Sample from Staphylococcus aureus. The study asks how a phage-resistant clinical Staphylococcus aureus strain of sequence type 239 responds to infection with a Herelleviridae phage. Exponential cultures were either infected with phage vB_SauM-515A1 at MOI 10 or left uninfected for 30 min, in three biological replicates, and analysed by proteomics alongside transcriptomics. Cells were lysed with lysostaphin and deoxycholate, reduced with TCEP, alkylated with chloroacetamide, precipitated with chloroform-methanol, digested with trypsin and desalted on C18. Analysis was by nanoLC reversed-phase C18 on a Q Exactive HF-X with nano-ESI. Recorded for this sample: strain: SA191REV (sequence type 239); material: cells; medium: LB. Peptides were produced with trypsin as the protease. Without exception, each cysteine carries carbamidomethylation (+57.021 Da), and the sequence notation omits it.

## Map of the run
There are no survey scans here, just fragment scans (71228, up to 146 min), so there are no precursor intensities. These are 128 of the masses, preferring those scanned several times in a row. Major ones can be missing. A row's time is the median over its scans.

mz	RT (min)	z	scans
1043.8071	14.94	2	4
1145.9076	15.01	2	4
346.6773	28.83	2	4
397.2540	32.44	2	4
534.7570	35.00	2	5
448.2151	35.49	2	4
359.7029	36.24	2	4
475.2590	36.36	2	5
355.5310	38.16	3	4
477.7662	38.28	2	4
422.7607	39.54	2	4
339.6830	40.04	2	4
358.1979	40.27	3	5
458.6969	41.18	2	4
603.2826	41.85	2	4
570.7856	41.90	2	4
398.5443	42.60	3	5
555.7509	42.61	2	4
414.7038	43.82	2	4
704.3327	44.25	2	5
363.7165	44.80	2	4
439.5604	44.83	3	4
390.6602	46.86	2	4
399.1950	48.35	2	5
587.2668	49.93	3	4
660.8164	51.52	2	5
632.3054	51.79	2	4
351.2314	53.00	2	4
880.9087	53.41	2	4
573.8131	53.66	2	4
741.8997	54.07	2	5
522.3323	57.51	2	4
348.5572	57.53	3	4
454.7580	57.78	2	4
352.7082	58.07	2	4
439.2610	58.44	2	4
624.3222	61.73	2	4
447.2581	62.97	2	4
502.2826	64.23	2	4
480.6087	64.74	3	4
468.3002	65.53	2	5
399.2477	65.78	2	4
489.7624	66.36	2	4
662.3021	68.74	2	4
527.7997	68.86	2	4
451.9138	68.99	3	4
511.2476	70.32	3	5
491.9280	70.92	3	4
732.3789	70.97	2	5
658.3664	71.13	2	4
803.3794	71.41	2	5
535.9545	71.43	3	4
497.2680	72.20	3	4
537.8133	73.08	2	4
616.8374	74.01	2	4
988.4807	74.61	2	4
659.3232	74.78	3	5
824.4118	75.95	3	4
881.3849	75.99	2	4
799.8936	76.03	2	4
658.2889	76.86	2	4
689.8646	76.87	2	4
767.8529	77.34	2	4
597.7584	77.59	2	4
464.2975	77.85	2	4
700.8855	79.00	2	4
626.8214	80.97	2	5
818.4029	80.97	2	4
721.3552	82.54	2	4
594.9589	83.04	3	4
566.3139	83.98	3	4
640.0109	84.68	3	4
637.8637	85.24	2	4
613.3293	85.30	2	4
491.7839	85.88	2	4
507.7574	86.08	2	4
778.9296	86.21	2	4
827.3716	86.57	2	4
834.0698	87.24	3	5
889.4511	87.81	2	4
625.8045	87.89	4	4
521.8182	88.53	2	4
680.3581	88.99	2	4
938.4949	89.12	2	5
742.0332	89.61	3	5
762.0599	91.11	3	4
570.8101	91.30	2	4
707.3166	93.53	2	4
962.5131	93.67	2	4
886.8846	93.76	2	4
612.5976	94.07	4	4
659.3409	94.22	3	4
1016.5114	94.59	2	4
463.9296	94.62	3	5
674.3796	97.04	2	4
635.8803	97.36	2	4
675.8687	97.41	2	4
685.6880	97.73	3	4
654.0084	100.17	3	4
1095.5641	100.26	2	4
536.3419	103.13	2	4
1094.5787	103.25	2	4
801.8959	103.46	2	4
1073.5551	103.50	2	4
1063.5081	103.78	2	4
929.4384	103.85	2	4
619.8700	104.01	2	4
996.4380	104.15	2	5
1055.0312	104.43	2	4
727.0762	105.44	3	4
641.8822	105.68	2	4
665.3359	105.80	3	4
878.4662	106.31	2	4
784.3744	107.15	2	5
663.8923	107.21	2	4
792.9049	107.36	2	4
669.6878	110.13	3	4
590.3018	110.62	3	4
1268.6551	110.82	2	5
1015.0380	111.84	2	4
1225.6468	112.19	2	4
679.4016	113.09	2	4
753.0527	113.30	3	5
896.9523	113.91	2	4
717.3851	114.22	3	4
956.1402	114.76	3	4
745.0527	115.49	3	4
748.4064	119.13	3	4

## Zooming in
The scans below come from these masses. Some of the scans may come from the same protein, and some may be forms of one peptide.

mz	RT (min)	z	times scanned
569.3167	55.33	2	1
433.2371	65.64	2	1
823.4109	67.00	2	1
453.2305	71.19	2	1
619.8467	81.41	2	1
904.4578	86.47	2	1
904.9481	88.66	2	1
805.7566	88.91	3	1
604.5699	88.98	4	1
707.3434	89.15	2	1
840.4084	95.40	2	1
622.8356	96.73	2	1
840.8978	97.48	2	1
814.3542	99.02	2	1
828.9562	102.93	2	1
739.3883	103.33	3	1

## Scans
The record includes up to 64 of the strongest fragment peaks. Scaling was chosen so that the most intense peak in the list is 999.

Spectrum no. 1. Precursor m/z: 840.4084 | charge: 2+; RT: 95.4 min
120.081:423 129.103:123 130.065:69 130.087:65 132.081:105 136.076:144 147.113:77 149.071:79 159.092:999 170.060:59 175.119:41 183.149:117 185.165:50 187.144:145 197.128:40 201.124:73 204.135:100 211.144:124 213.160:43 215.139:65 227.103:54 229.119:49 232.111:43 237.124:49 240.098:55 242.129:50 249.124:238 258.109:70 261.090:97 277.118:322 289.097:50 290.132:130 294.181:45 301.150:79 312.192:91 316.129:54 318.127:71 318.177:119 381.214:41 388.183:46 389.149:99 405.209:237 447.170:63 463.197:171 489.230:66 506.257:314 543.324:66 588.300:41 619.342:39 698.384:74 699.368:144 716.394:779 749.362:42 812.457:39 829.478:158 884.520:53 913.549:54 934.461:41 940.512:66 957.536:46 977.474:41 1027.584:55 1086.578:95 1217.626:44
Top candidate: FEWMEQLPLTSNGK (prob. 99%)
Source protein: D-alanine--D-alanyl carrier protein ligase (dltA, P0C397)
Peak labels:
m/z 120.081: immonium F
m/z 129.103: y1-H2O
m/z 130.087: y1-NH3
m/z 147.113: y1
m/z 159.092: immonium W
m/z 183.149: internal LP-CO
m/z 187.144: internal LT-CO
m/z 197.128: internal LT-H2O
m/z 204.135: y2
m/z 211.144: internal LP
m/z 215.139: internal LT
m/z 240.098: internal EQ-H2O
m/z 249.124: a2
m/z 258.109: internal EQ
m/z 261.090: internal ME
m/z 277.118: b2
m/z 290.132: internal WM-CO
m/z 294.181: internal PLT-H2O
m/z 301.150: y3-NH3
m/z 312.192: internal PLT
m/z 316.129: internal EW
m/z 318.127: internal WM
m/z 318.177: y3
m/z 388.183: y4-NH3
m/z 389.149: internal MEQ
m/z 405.209: y4
m/z 447.170: internal EWM
m/z 463.197: b3
m/z 489.230: y5-NH3
m/z 506.257: y5
m/z 619.342: y6
m/z 698.384: y7-H2O
m/z 699.368: y7-NH3
m/z 716.394: y7
m/z 812.457: y8-NH3
m/z 829.478: y8
m/z 940.512: y9-NH3
m/z 957.536: y9
m/z 1086.578: y10
m/z 1217.626: y11

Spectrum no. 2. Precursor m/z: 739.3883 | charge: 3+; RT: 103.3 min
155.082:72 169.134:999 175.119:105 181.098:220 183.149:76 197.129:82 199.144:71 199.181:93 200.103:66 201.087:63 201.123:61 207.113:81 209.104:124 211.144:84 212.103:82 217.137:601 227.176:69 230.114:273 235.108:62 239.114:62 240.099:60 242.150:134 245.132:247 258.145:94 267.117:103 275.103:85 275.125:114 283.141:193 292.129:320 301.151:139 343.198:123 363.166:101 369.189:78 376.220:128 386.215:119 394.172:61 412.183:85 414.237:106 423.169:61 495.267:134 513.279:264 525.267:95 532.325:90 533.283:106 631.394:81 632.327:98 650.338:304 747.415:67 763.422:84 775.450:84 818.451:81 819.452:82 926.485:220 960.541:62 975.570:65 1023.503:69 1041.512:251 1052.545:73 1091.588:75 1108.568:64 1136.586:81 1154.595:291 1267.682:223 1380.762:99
Top candidate: LMYQATQLLLDYIHHTQK (prob. 85%); LM[Oxidation]FQATQLLLDYIHHTQK (prob. 10%)
Source protein: DNA mismatch repair protein MutS (mutS, P0C1S1)
Peak labels (best match):
m/z 217.137: a2
m/z 245.132: b2
m/z 258.145: y2-NH3
m/z 283.141: internal QAT-H2O
m/z 301.151: internal QAT
m/z 343.198: internal TQL
m/z 363.166: internal YQA
m/z 376.220: y3
m/z 414.237: internal ATQL
m/z 423.169: internal MYQ
m/z 495.267: y4-H2O
m/z 513.279: y4
m/z 632.327: y5-H2O
m/z 650.338: y5
m/z 763.422: y6
m/z 926.485: y7
m/z 1023.503: y8-H2O
m/z 1041.512: y8
m/z 1136.586: y9-H2O
m/z 1154.595: y9
m/z 1267.682: y10
m/z 1380.762: y11

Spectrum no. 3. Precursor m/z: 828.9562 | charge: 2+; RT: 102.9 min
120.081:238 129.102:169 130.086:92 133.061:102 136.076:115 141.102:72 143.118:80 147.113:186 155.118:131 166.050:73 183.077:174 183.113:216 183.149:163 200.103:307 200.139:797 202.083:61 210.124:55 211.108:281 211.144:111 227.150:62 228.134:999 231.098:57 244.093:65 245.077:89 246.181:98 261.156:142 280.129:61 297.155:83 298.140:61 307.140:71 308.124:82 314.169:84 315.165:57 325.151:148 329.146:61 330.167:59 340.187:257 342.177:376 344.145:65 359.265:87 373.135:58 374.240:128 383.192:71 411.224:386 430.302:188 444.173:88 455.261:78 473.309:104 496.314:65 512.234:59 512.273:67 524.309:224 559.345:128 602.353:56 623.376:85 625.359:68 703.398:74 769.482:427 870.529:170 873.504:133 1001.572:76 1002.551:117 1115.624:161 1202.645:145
Top candidate: NLNLSNMTPIEALVK (prob. 99%)
Source protein: DNA mismatch repair protein MutS (mutS, P0C1S1)
Peak labels:
m/z 129.102: y1-H2O
m/z 130.086: y1-NH3
m/z 147.113: y1
m/z 183.149: internal PI-CO
m/z 200.139: a2
m/z 202.083: internal SN
m/z 210.124: b2-H2O
m/z 211.108: b2-NH3
m/z 211.144: internal PI
m/z 228.134: b2
m/z 246.181: y2
m/z 297.155: internal NLS-H2O
m/z 314.169: internal IEA
m/z 315.165: internal NLS
m/z 325.151: b3-NH3
m/z 340.187: internal PIE
m/z 342.177: b3
m/z 359.265: y3
m/z 411.224: internal PIEA
m/z 430.302: y4
m/z 455.261: b4
m/z 524.309: internal PIEAL
m/z 559.345: y5
m/z 623.376: internal PIEALV
m/z 769.482: y7
m/z 870.529: y8
m/z 1001.572: y9
m/z 1202.645: y11
Probable second peptide in the scan: AQEDVLEGLTEVLNK [z=2] - b2 200.103, y2 261.156, b3 329.146, y3 374.240, b4 444.173, y4 473.309, y5 602.353, y6 703.398, y8 873.504, y9 1002.551, y10 1115.624

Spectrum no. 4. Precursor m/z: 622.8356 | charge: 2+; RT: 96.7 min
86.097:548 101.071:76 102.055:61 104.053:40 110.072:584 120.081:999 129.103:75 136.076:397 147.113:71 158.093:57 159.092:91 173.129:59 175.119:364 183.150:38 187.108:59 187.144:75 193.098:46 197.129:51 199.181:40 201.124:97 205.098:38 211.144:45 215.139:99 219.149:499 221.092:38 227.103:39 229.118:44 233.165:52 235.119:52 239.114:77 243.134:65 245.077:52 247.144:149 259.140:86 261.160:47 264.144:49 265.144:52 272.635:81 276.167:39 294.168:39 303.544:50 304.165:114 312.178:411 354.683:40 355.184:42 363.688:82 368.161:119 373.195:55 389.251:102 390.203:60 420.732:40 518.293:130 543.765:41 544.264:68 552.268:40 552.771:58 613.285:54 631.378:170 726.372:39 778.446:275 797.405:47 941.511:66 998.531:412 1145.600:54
Top candidate: VFGYFIEITR (prob. 99%)
Source protein: DNA mismatch repair protein MutS (mutS, P0C1S1)
Peak labels:
m/z 86.097: immonium L/I
m/z 102.055: immonium E
m/z 120.081: immonium F
m/z 136.076: immonium Y
m/z 158.093: y1-NH3
m/z 175.119: y1
m/z 187.144: internal IT-CO
m/z 193.098: internal GY-CO
m/z 197.129: internal IT-H2O
m/z 205.098: internal FG
m/z 215.139: internal IT
m/z 219.149: a2
m/z 221.092: internal GY
m/z 233.165: internal FI-CO
m/z 243.134: internal IE
m/z 247.144: b2
m/z 259.140: y2-NH3
m/z 261.160: internal FI
m/z 276.167: y2
m/z 304.165: b3
m/z 368.161: internal FGY
m/z 389.251: y3
m/z 390.203: internal FIE
m/z 518.293: y4
m/z 631.378: y5
m/z 778.446: y6
m/z 941.511: y7
m/z 998.531: y8
m/z 1145.600: y9
Probable second peptide in the scan: HTAPHVTLMDEIDVQALWDHR [z=4] - b2 239.114, y2 312.178, b5 544.264, y4 613.285, y5 726.372, y6 797.405

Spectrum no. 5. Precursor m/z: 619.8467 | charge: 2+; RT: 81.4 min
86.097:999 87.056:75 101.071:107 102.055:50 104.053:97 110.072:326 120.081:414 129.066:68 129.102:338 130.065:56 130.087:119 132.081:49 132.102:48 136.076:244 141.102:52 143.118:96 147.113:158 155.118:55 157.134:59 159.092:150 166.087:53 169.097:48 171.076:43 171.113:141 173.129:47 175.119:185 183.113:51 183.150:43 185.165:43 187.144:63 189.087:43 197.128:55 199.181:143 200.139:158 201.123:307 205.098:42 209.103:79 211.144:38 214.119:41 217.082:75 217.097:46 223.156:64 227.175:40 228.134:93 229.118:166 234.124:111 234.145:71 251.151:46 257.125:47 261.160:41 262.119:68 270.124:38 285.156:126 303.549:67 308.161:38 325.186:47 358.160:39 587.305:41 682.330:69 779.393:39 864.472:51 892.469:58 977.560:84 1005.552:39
Top candidate: [Gln->pyro-Glu]-QWIDRPLISK (prob. 99%)
Source protein: DNA mismatch repair protein MutS (mutS, P0C1S1)
Peak labels:
m/z 86.097: immonium L/I
m/z 101.071: immonium Q
m/z 129.102: y1-H2O
m/z 130.087: y1-NH3
m/z 147.113: y1
m/z 159.092: immonium W
m/z 234.145: y2
m/z 270.124: a2
m/z 682.330: b5
m/z 864.472: a7
m/z 892.469: b7
m/z 977.560: a8
m/z 1005.552: b8

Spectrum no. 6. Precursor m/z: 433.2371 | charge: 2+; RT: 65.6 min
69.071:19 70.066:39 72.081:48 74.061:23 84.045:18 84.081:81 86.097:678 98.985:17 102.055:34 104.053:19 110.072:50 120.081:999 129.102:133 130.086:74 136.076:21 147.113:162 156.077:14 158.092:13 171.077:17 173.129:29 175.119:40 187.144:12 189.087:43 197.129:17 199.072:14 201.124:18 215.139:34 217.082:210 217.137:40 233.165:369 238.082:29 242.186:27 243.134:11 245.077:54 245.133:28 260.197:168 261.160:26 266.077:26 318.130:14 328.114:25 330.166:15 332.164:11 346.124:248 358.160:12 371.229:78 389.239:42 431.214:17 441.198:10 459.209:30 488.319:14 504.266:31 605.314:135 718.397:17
Top candidate: FITDELK (prob. 99%)
Source protein: DNA mismatch repair protein MutS (mutS, P0C1S1)
Peak labels:
m/z 74.061: immonium T
m/z 84.045: immonium E-H2O
m/z 84.081: immonium K-NH3
m/z 86.097: immonium L/I
m/z 102.055: immonium E
m/z 120.081: immonium F
m/z 129.102: y1-H2O
m/z 130.086: y1-NH3
m/z 147.113: y1
m/z 187.144: internal IT-CO
m/z 189.087: internal TD-CO
m/z 197.129: internal IT-H2O
m/z 199.072: internal TD-H2O
m/z 215.139: internal IT
m/z 217.082: internal TD
m/z 233.165: a2
m/z 242.186: y2-H2O
m/z 243.134: internal EL
m/z 245.077: internal DE
m/z 260.197: y2
m/z 261.160: b2
m/z 328.114: internal TDE-H2O
m/z 330.166: internal ITD
m/z 346.124: internal TDE
m/z 358.160: internal DEL
m/z 371.229: y3-H2O
m/z 389.239: y3
m/z 459.209: internal ITDE
m/z 504.266: y4
m/z 605.314: y5
m/z 718.397: y6

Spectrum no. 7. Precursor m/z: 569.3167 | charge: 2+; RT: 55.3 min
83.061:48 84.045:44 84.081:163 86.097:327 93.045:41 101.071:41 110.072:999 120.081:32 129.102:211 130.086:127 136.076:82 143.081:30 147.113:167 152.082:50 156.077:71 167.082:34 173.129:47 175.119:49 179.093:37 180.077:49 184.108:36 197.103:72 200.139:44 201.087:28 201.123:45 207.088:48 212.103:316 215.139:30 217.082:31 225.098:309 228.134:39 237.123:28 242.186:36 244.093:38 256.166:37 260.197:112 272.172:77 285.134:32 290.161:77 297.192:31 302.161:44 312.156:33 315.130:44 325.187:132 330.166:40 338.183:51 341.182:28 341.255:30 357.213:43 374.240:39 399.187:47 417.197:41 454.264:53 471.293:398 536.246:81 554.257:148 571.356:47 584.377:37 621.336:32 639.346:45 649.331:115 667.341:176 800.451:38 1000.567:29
Top candidate: HSISEIPNIK (prob. 99%)
Source protein: DNA mismatch repair protein MutS (mutS, P0C1S1)
Peak labels:
m/z 84.045: immonium E-H2O
m/z 84.081: immonium K-NH3
m/z 86.097: immonium L/I
m/z 110.072: immonium H
m/z 129.102: y1-H2O
m/z 130.086: y1-NH3
m/z 147.113: y1
m/z 173.129: internal SI-CO
m/z 184.108: internal PN-CO
m/z 197.103: a2
m/z 200.139: internal NI-CO
m/z 201.123: internal SI
m/z 207.088: b2-H2O
m/z 212.103: internal PN
m/z 217.082: internal SE
m/z 225.098: b2
m/z 228.134: internal NI
m/z 242.186: y2-H2O
m/z 260.197: y2
m/z 312.156: internal ISE-H2O
m/z 325.187: internal IPN
m/z 330.166: internal ISE
m/z 338.183: b3
m/z 357.213: y6^2
m/z 374.240: y3
m/z 417.197: internal SISE
m/z 454.264: y4-NH3
m/z 471.293: y4
m/z 536.246: b5-H2O
m/z 554.257: b5
m/z 584.377: y5
m/z 639.346: a6
m/z 649.331: b6-H2O
m/z 667.341: b6
m/z 800.451: y7
m/z 1000.567: y9

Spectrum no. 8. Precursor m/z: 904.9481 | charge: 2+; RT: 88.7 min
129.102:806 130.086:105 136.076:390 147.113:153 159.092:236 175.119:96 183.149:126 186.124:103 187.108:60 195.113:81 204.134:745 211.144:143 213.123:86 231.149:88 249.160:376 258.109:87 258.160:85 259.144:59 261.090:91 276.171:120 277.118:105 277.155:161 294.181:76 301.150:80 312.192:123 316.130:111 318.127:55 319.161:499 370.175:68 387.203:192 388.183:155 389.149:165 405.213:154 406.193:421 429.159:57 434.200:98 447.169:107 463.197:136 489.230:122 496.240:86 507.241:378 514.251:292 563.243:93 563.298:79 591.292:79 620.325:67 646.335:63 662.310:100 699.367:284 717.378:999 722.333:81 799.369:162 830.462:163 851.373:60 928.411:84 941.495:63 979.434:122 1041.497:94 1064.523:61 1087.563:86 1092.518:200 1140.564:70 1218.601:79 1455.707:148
Top candidate: KFEWMEQLPLTSN[Deamidated]GK (prob. 99%)
Source protein: D-alanine--D-alanyl carrier protein ligase (dltA, P0C397)
Peak labels:
m/z 129.102: y1-H2O
m/z 130.086: y1-NH3
m/z 147.113: y1
m/z 159.092: immonium W
m/z 183.149: internal LP-CO
m/z 186.124: y2-H2O
m/z 187.108: y2-NH3
m/z 204.134: y2
m/z 211.144: internal LP
m/z 258.109: internal EQ
m/z 258.160: b2-H2O
m/z 259.144: b2-NH3
m/z 261.090: internal ME
m/z 276.171: b2
m/z 277.118: internal FE
m/z 294.181: internal PLT-H2O
m/z 301.150: y3-H2O
m/z 312.192: internal PLT
m/z 316.130: internal EW
m/z 318.127: internal WM
m/z 319.161: y3
m/z 387.203: b3-H2O
m/z 388.183: b3-NH3
m/z 389.149: internal MEQ
m/z 405.213: b3
m/z 406.193: y4
m/z 429.159: internal EWM-H2O
m/z 447.169: internal EWM
m/z 463.197: internal FEW
m/z 489.230: y5-H2O
m/z 507.241: y5
m/z 514.251: internal PLTSN[Deamidated]
m/z 563.298: a4
m/z 591.292: b4
m/z 620.325: y6
m/z 699.367: y7-H2O
m/z 717.378: y7
m/z 722.333: b5
m/z 830.462: y8
m/z 851.373: b6
m/z 941.495: y9-NH3
m/z 979.434: b7
m/z 1064.523: a8
m/z 1087.563: y10
m/z 1092.518: b8
m/z 1218.601: y11

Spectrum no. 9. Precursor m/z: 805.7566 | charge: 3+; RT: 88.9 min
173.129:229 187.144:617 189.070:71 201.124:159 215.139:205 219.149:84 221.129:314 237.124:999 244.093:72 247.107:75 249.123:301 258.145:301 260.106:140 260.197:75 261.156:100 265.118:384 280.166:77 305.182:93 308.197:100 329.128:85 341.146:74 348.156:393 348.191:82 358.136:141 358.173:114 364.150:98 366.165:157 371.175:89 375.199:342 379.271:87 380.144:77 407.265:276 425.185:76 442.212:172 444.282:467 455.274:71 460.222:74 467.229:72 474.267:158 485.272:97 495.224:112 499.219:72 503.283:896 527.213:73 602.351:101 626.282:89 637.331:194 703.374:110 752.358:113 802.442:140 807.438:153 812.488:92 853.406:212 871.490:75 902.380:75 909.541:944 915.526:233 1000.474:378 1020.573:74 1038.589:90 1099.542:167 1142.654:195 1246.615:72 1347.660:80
Top candidate: TLFSTHYHELTTLDQALPSLK (prob. 60%); anything else (prob. 40%)
Source protein: DNA mismatch repair protein MutS (mutS, P0C1S1), if the peptide is right
Peak labels:
m/z 187.144: a2
m/z 215.139: b2
m/z 260.197: y2
m/z 444.282: y4
m/z 871.490: y8
Probable second peptide in the scan: TYTFVFTDYVNNK [z=2] - y2 261.156, b2 265.118, b3 366.165, y3 375.199, y4 474.267, y5 637.331, y6 752.358, y7 853.406, y8 1000.474, y9 1099.542, y10 1246.615, y11 1347.660

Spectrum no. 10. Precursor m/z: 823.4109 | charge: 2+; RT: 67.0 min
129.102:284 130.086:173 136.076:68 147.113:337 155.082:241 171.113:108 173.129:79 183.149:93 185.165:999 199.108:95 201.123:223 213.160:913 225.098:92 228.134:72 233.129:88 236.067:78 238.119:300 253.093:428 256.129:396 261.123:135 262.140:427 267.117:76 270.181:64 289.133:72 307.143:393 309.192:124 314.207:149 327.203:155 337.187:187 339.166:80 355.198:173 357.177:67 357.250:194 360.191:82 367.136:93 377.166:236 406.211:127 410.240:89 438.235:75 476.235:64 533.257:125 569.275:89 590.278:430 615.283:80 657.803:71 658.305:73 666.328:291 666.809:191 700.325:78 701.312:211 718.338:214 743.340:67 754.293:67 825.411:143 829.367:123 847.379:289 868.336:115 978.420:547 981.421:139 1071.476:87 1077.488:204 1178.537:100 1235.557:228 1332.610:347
Top candidate: IVTPGTVMEQGGVDDK (prob. 99%)
Source protein: DNA mismatch repair protein MutS (mutS, P0C1S1)
Peak labels:
m/z 129.102: y1-H2O
m/z 130.086: y1-NH3
m/z 147.113: y1
m/z 155.082: internal PG
m/z 171.113: internal TP-CO
m/z 173.129: internal VT-CO
m/z 185.165: a2
m/z 199.108: internal TP
m/z 201.123: internal VT
m/z 213.160: b2
m/z 238.119: internal TPG-H2O
m/z 256.129: internal TPG
m/z 262.140: y2
m/z 314.207: b3
m/z 355.198: internal VTPG
m/z 357.177: internal TPGT
m/z 377.166: y3
m/z 476.235: y4
m/z 533.257: y5
m/z 590.278: y6
m/z 615.283: internal PGTVME
m/z 657.803: y13-H2O^2
m/z 658.305: y13-H2O^2 13C
m/z 666.809: y13^2
m/z 700.325: y7-H2O
m/z 701.312: y7-NH3
m/z 718.338: y7
m/z 829.367: y8-H2O
m/z 847.379: y8
m/z 978.420: y9
m/z 1077.488: y10
m/z 1178.537: y11
m/z 1235.557: y12
m/z 1332.610: y13

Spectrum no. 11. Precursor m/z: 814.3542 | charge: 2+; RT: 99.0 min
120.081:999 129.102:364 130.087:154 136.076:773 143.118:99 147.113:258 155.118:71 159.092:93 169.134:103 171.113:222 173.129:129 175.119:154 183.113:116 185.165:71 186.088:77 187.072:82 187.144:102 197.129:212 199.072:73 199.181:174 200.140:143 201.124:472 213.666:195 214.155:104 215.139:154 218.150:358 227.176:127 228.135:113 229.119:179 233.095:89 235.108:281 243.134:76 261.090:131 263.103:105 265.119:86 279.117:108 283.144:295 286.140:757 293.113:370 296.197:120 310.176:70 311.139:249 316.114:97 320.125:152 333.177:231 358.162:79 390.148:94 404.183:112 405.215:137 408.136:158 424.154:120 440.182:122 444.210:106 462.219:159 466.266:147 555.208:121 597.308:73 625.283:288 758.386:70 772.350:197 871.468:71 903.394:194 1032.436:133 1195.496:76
Top candidate: LGDFYEMFYEDAK (prob. 99%)
Source protein: DNA mismatch repair protein MutS (mutS, P0C1S1)
Peak labels:
m/z 120.081: immonium F
m/z 129.102: y1-H2O
m/z 130.087: y1-NH3
m/z 136.076: immonium Y
m/z 143.118: a2
m/z 147.113: y1
m/z 171.113: b2
m/z 187.072: internal DA
m/z 200.140: y2-H2O
m/z 201.124: y2-NH3
m/z 218.150: y2
m/z 233.095: internal EM-CO
m/z 235.108: internal DF-CO
m/z 261.090: internal EM
m/z 263.103: internal DF
m/z 265.119: internal YE-CO
m/z 279.117: internal MF
m/z 283.144: internal FY-CO
m/z 286.140: b3
m/z 293.113: internal YE
m/z 311.139: internal FY
m/z 316.114: internal EDA
m/z 320.125: internal GDF
m/z 333.177: y3
m/z 424.154: internal YEM
m/z 440.182: internal FYE
m/z 444.210: y4-H2O
m/z 462.219: y4
m/z 555.208: internal DFYE
m/z 625.283: y5
m/z 772.350: y6
m/z 903.394: y7
m/z 1032.436: y8
m/z 1195.496: y9

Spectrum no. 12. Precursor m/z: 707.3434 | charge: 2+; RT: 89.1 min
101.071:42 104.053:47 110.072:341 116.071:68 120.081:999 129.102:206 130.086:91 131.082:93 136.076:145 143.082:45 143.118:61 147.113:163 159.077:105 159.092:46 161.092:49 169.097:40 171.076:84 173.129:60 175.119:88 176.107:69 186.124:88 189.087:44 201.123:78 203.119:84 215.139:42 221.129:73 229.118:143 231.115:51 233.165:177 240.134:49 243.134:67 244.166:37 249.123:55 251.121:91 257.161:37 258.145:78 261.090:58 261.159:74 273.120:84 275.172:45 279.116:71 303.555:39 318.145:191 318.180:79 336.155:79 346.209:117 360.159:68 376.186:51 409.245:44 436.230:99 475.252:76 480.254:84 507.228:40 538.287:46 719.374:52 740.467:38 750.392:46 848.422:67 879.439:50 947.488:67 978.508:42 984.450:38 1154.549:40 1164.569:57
Top candidate: STFMVEMLEAQK (prob. 99%)
Source protein: DNA mismatch repair protein MutS (mutS, P0C1S1)
Peak labels:
m/z 101.071: immonium Q
m/z 104.053: immonium M
m/z 120.081: immonium F
m/z 129.102: y1-H2O
m/z 130.086: y1-NH3
m/z 147.113: y1
m/z 161.092: a2
m/z 171.076: b2-H2O
m/z 189.087: b2
m/z 257.161: y2-H2O
m/z 258.145: y2-NH3
m/z 275.172: y2
m/z 318.145: b3-H2O
m/z 336.155: b3
m/z 346.209: y3
m/z 360.159: internal MVE
m/z 475.252: y4
m/z 507.228: internal FMVE
m/z 719.374: y6
m/z 848.422: y7
m/z 947.488: y8

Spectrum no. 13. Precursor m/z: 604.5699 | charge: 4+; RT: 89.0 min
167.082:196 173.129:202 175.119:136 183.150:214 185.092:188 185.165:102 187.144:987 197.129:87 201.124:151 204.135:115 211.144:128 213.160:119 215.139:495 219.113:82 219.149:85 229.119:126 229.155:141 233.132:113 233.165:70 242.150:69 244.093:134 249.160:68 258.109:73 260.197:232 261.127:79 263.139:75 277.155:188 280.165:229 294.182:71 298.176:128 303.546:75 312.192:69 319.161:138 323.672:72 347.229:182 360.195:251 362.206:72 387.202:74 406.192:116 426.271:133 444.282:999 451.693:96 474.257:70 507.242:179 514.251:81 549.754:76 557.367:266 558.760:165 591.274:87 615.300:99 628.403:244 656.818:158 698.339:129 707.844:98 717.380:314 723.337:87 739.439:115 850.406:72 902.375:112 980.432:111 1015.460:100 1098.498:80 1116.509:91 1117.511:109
Top candidate: TLFSTHYHELTTLDQALPSLK (prob. 99%)
Source protein: DNA mismatch repair protein MutS (mutS, P0C1S1)
Peak labels:
m/z 167.082: internal PS-H2O
m/z 173.129: internal SL-CO
m/z 183.150: internal LP-CO
m/z 185.092: internal PS
m/z 187.144: a2
m/z 197.129: b2-H2O
m/z 201.124: internal SL
m/z 211.144: internal LP
m/z 215.139: b2
m/z 229.119: internal LD
m/z 244.093: internal DQ
m/z 260.197: y2
m/z 280.165: internal LPS-H2O
m/z 298.176: internal LPS
m/z 347.229: y3
m/z 362.206: b3
m/z 426.271: y4-H2O
m/z 444.282: y4
m/z 549.754: b9-H2O^2
m/z 557.367: y5
m/z 558.760: b9^2
m/z 615.300: b10^2
m/z 628.403: y6
m/z 656.818: b11-H2O^2
m/z 739.439: y7-NH3
m/z 850.406: b7
m/z 1098.498: b9-H2O
m/z 1116.509: b9
m/z 1117.511: b9 13C

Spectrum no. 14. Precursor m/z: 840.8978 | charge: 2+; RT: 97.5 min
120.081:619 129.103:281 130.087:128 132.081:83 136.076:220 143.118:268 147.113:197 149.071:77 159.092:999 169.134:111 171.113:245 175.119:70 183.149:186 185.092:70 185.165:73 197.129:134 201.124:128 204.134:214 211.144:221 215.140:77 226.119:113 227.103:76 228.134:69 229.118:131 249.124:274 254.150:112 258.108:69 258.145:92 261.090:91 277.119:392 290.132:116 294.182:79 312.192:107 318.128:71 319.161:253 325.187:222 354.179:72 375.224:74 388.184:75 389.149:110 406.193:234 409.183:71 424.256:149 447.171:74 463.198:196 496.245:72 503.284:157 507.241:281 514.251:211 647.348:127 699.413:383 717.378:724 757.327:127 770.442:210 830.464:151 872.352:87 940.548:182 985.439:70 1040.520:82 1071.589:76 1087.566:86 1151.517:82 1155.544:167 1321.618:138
Compared with scan 1, the neutral mass is about 0.98 Da heavier. The peaks in common include that scan's b2, b3, y1 and y2. Shifted by that mass: scan 1's y3 to 319.161, y4 to 406.193, y5 to 507.241, y7 to 717.378, y8 to 830.464.
Top candidate: FEWMEQLPLTSN[Deamidated]GK (prob. 99%)
Source protein: D-alanine--D-alanyl carrier protein ligase (dltA, P0C397)
Peak labels:
m/z 120.081: immonium F
m/z 129.103: y1-H2O
m/z 130.087: y1-NH3
m/z 147.113: y1
m/z 159.092: immonium W
m/z 183.149: internal LP-CO
m/z 197.129: internal LT-H2O
m/z 204.134: y2
m/z 211.144: internal LP
m/z 215.140: internal LT
m/z 249.124: a2
m/z 258.108: internal EQ
m/z 261.090: internal ME
m/z 277.119: b2
m/z 290.132: internal WM-CO
m/z 294.182: internal PLT-H2O
m/z 312.192: internal PLT
m/z 318.128: internal WM
m/z 319.161: y3
m/z 388.184: y4-H2O
m/z 389.149: internal MEQ
m/z 406.193: y4
m/z 447.171: internal EWM
m/z 463.198: b3
m/z 507.241: y5
m/z 514.251: internal PLTSN[Deamidated]
m/z 717.378: y7
m/z 830.464: y8
m/z 1087.566: y10

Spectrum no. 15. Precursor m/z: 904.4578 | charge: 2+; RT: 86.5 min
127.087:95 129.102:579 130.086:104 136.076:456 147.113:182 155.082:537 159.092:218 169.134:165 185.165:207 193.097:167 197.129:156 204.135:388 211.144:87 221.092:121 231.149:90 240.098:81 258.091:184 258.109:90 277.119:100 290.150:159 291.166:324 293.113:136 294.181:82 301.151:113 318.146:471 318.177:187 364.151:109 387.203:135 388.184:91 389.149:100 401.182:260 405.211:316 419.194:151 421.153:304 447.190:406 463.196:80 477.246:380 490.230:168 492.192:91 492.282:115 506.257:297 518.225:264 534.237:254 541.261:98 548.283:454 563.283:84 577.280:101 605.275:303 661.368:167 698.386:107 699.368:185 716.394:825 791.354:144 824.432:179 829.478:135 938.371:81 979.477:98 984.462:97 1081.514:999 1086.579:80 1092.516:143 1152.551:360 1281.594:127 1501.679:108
Relative to scan 8, this peptide measures about 0.98 Da lighter. Recurring here: that scan's b3, b8, y1 and y2. Shifted by that mass: scan 8's y3 to 318.177, y5 to 506.257, y7 to 716.394, y8 to 829.478, y10 to 1086.579.
Top candidate: KFEWMEQLPLTSNGK (prob. 99%)
Source protein: D-alanine--D-alanyl carrier protein ligase (dltA, P0C397)
Peak labels:
m/z 129.102: y1-H2O
m/z 130.086: y1-NH3
m/z 147.113: y1
m/z 159.092: immonium W
m/z 204.135: y2
m/z 301.151: y3-NH3
m/z 318.177: y3
m/z 387.203: b3-H2O
m/z 388.184: b3-NH3
m/z 389.149: internal MEQ
m/z 405.211: b3
m/z 463.196: internal FEW
m/z 506.257: y5
m/z 698.386: y7-H2O
m/z 699.368: y7-NH3
m/z 716.394: y7
m/z 829.478: y8
m/z 1086.579: y10
m/z 1092.516: b8

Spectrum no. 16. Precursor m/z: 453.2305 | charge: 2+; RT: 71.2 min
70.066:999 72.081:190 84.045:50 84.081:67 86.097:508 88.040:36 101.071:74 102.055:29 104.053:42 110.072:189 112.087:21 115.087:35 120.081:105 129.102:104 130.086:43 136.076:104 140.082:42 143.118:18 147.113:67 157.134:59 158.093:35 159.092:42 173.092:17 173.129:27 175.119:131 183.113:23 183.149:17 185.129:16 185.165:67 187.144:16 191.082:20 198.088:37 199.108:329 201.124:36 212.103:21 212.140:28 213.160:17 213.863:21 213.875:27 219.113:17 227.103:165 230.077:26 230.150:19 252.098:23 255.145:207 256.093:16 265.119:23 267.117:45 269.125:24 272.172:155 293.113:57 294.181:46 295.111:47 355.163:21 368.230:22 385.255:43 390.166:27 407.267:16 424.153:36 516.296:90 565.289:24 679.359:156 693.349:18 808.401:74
Top candidate: PEYMIPR (prob. 99%)
Source protein: D-alanine--D-alanyl carrier protein ligase (dltA, P0C397)
Peak labels:
m/z 70.066: immonium P
m/z 84.045: immonium E-H2O
m/z 86.097: immonium L/I
m/z 102.055: immonium E
m/z 104.053: immonium M
m/z 112.087: immonium R-NH3
m/z 136.076: immonium Y
m/z 158.093: y1-NH3
m/z 175.119: y1
m/z 199.108: a2
m/z 227.103: b2
m/z 255.145: y2-NH3
m/z 265.119: internal EY-CO
m/z 267.117: internal YM-CO
m/z 272.172: y2
m/z 293.113: internal EY
m/z 295.111: internal YM
m/z 368.230: y3-NH3
m/z 385.255: y3
m/z 390.166: b3
m/z 424.153: internal EYM
m/z 516.296: y4
m/z 679.359: y5
m/z 808.401: y6

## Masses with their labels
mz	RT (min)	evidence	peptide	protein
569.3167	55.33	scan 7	HSISEIPNIK	mutS
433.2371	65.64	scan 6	FITDELK	mutS
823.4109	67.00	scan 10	IVTPGTVMEQGGVDDK	mutS
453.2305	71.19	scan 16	PEYMIPR	dltA
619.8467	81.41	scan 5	[Gln->pyro-Glu]-QWIDRPLISK	mutS
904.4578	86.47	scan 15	KFEWMEQLPLTSNGK	dltA
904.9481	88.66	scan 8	KFEWMEQLPLTSN[Deamidated]GK	dltA
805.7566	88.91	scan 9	TLFSTHYHELTTLDQALPSLK (uncertain)	mutS, if the peptide is right
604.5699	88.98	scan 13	TLFSTHYHELTTLDQALPSLK	mutS
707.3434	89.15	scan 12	STFMVEMLEAQK	mutS
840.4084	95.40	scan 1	FEWMEQLPLTSNGK	dltA
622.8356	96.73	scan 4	VFGYFIEITR	mutS
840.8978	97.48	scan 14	FEWMEQLPLTSN[Deamidated]GK	dltA
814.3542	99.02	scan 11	LGDFYEMFYEDAK	mutS
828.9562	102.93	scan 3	NLNLSNMTPIEALVK	mutS
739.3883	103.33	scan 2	LMYQATQLLLDYIHHTQK	mutS

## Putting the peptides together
- Scans 1, 8, 14, 15 and 16: 3 peptides of D-alanine--D-alanyl carrier protein ligase (dltA, P0C397). These scans cover residues 452-473 of its 485 residues.
- Scans 2, 3, 4, 5, 6, 7, 10, 11, 12 and 13: 10 peptides of DNA mismatch repair protein MutS (mutS, P0C1S1). These scans cover residues 27-39, 107-122, 213-230, 291-300, 355-364, 454-463, 488-494, 656-667, 711-731 and 849-863 of its 872 residues. Scan 9 may belong here too.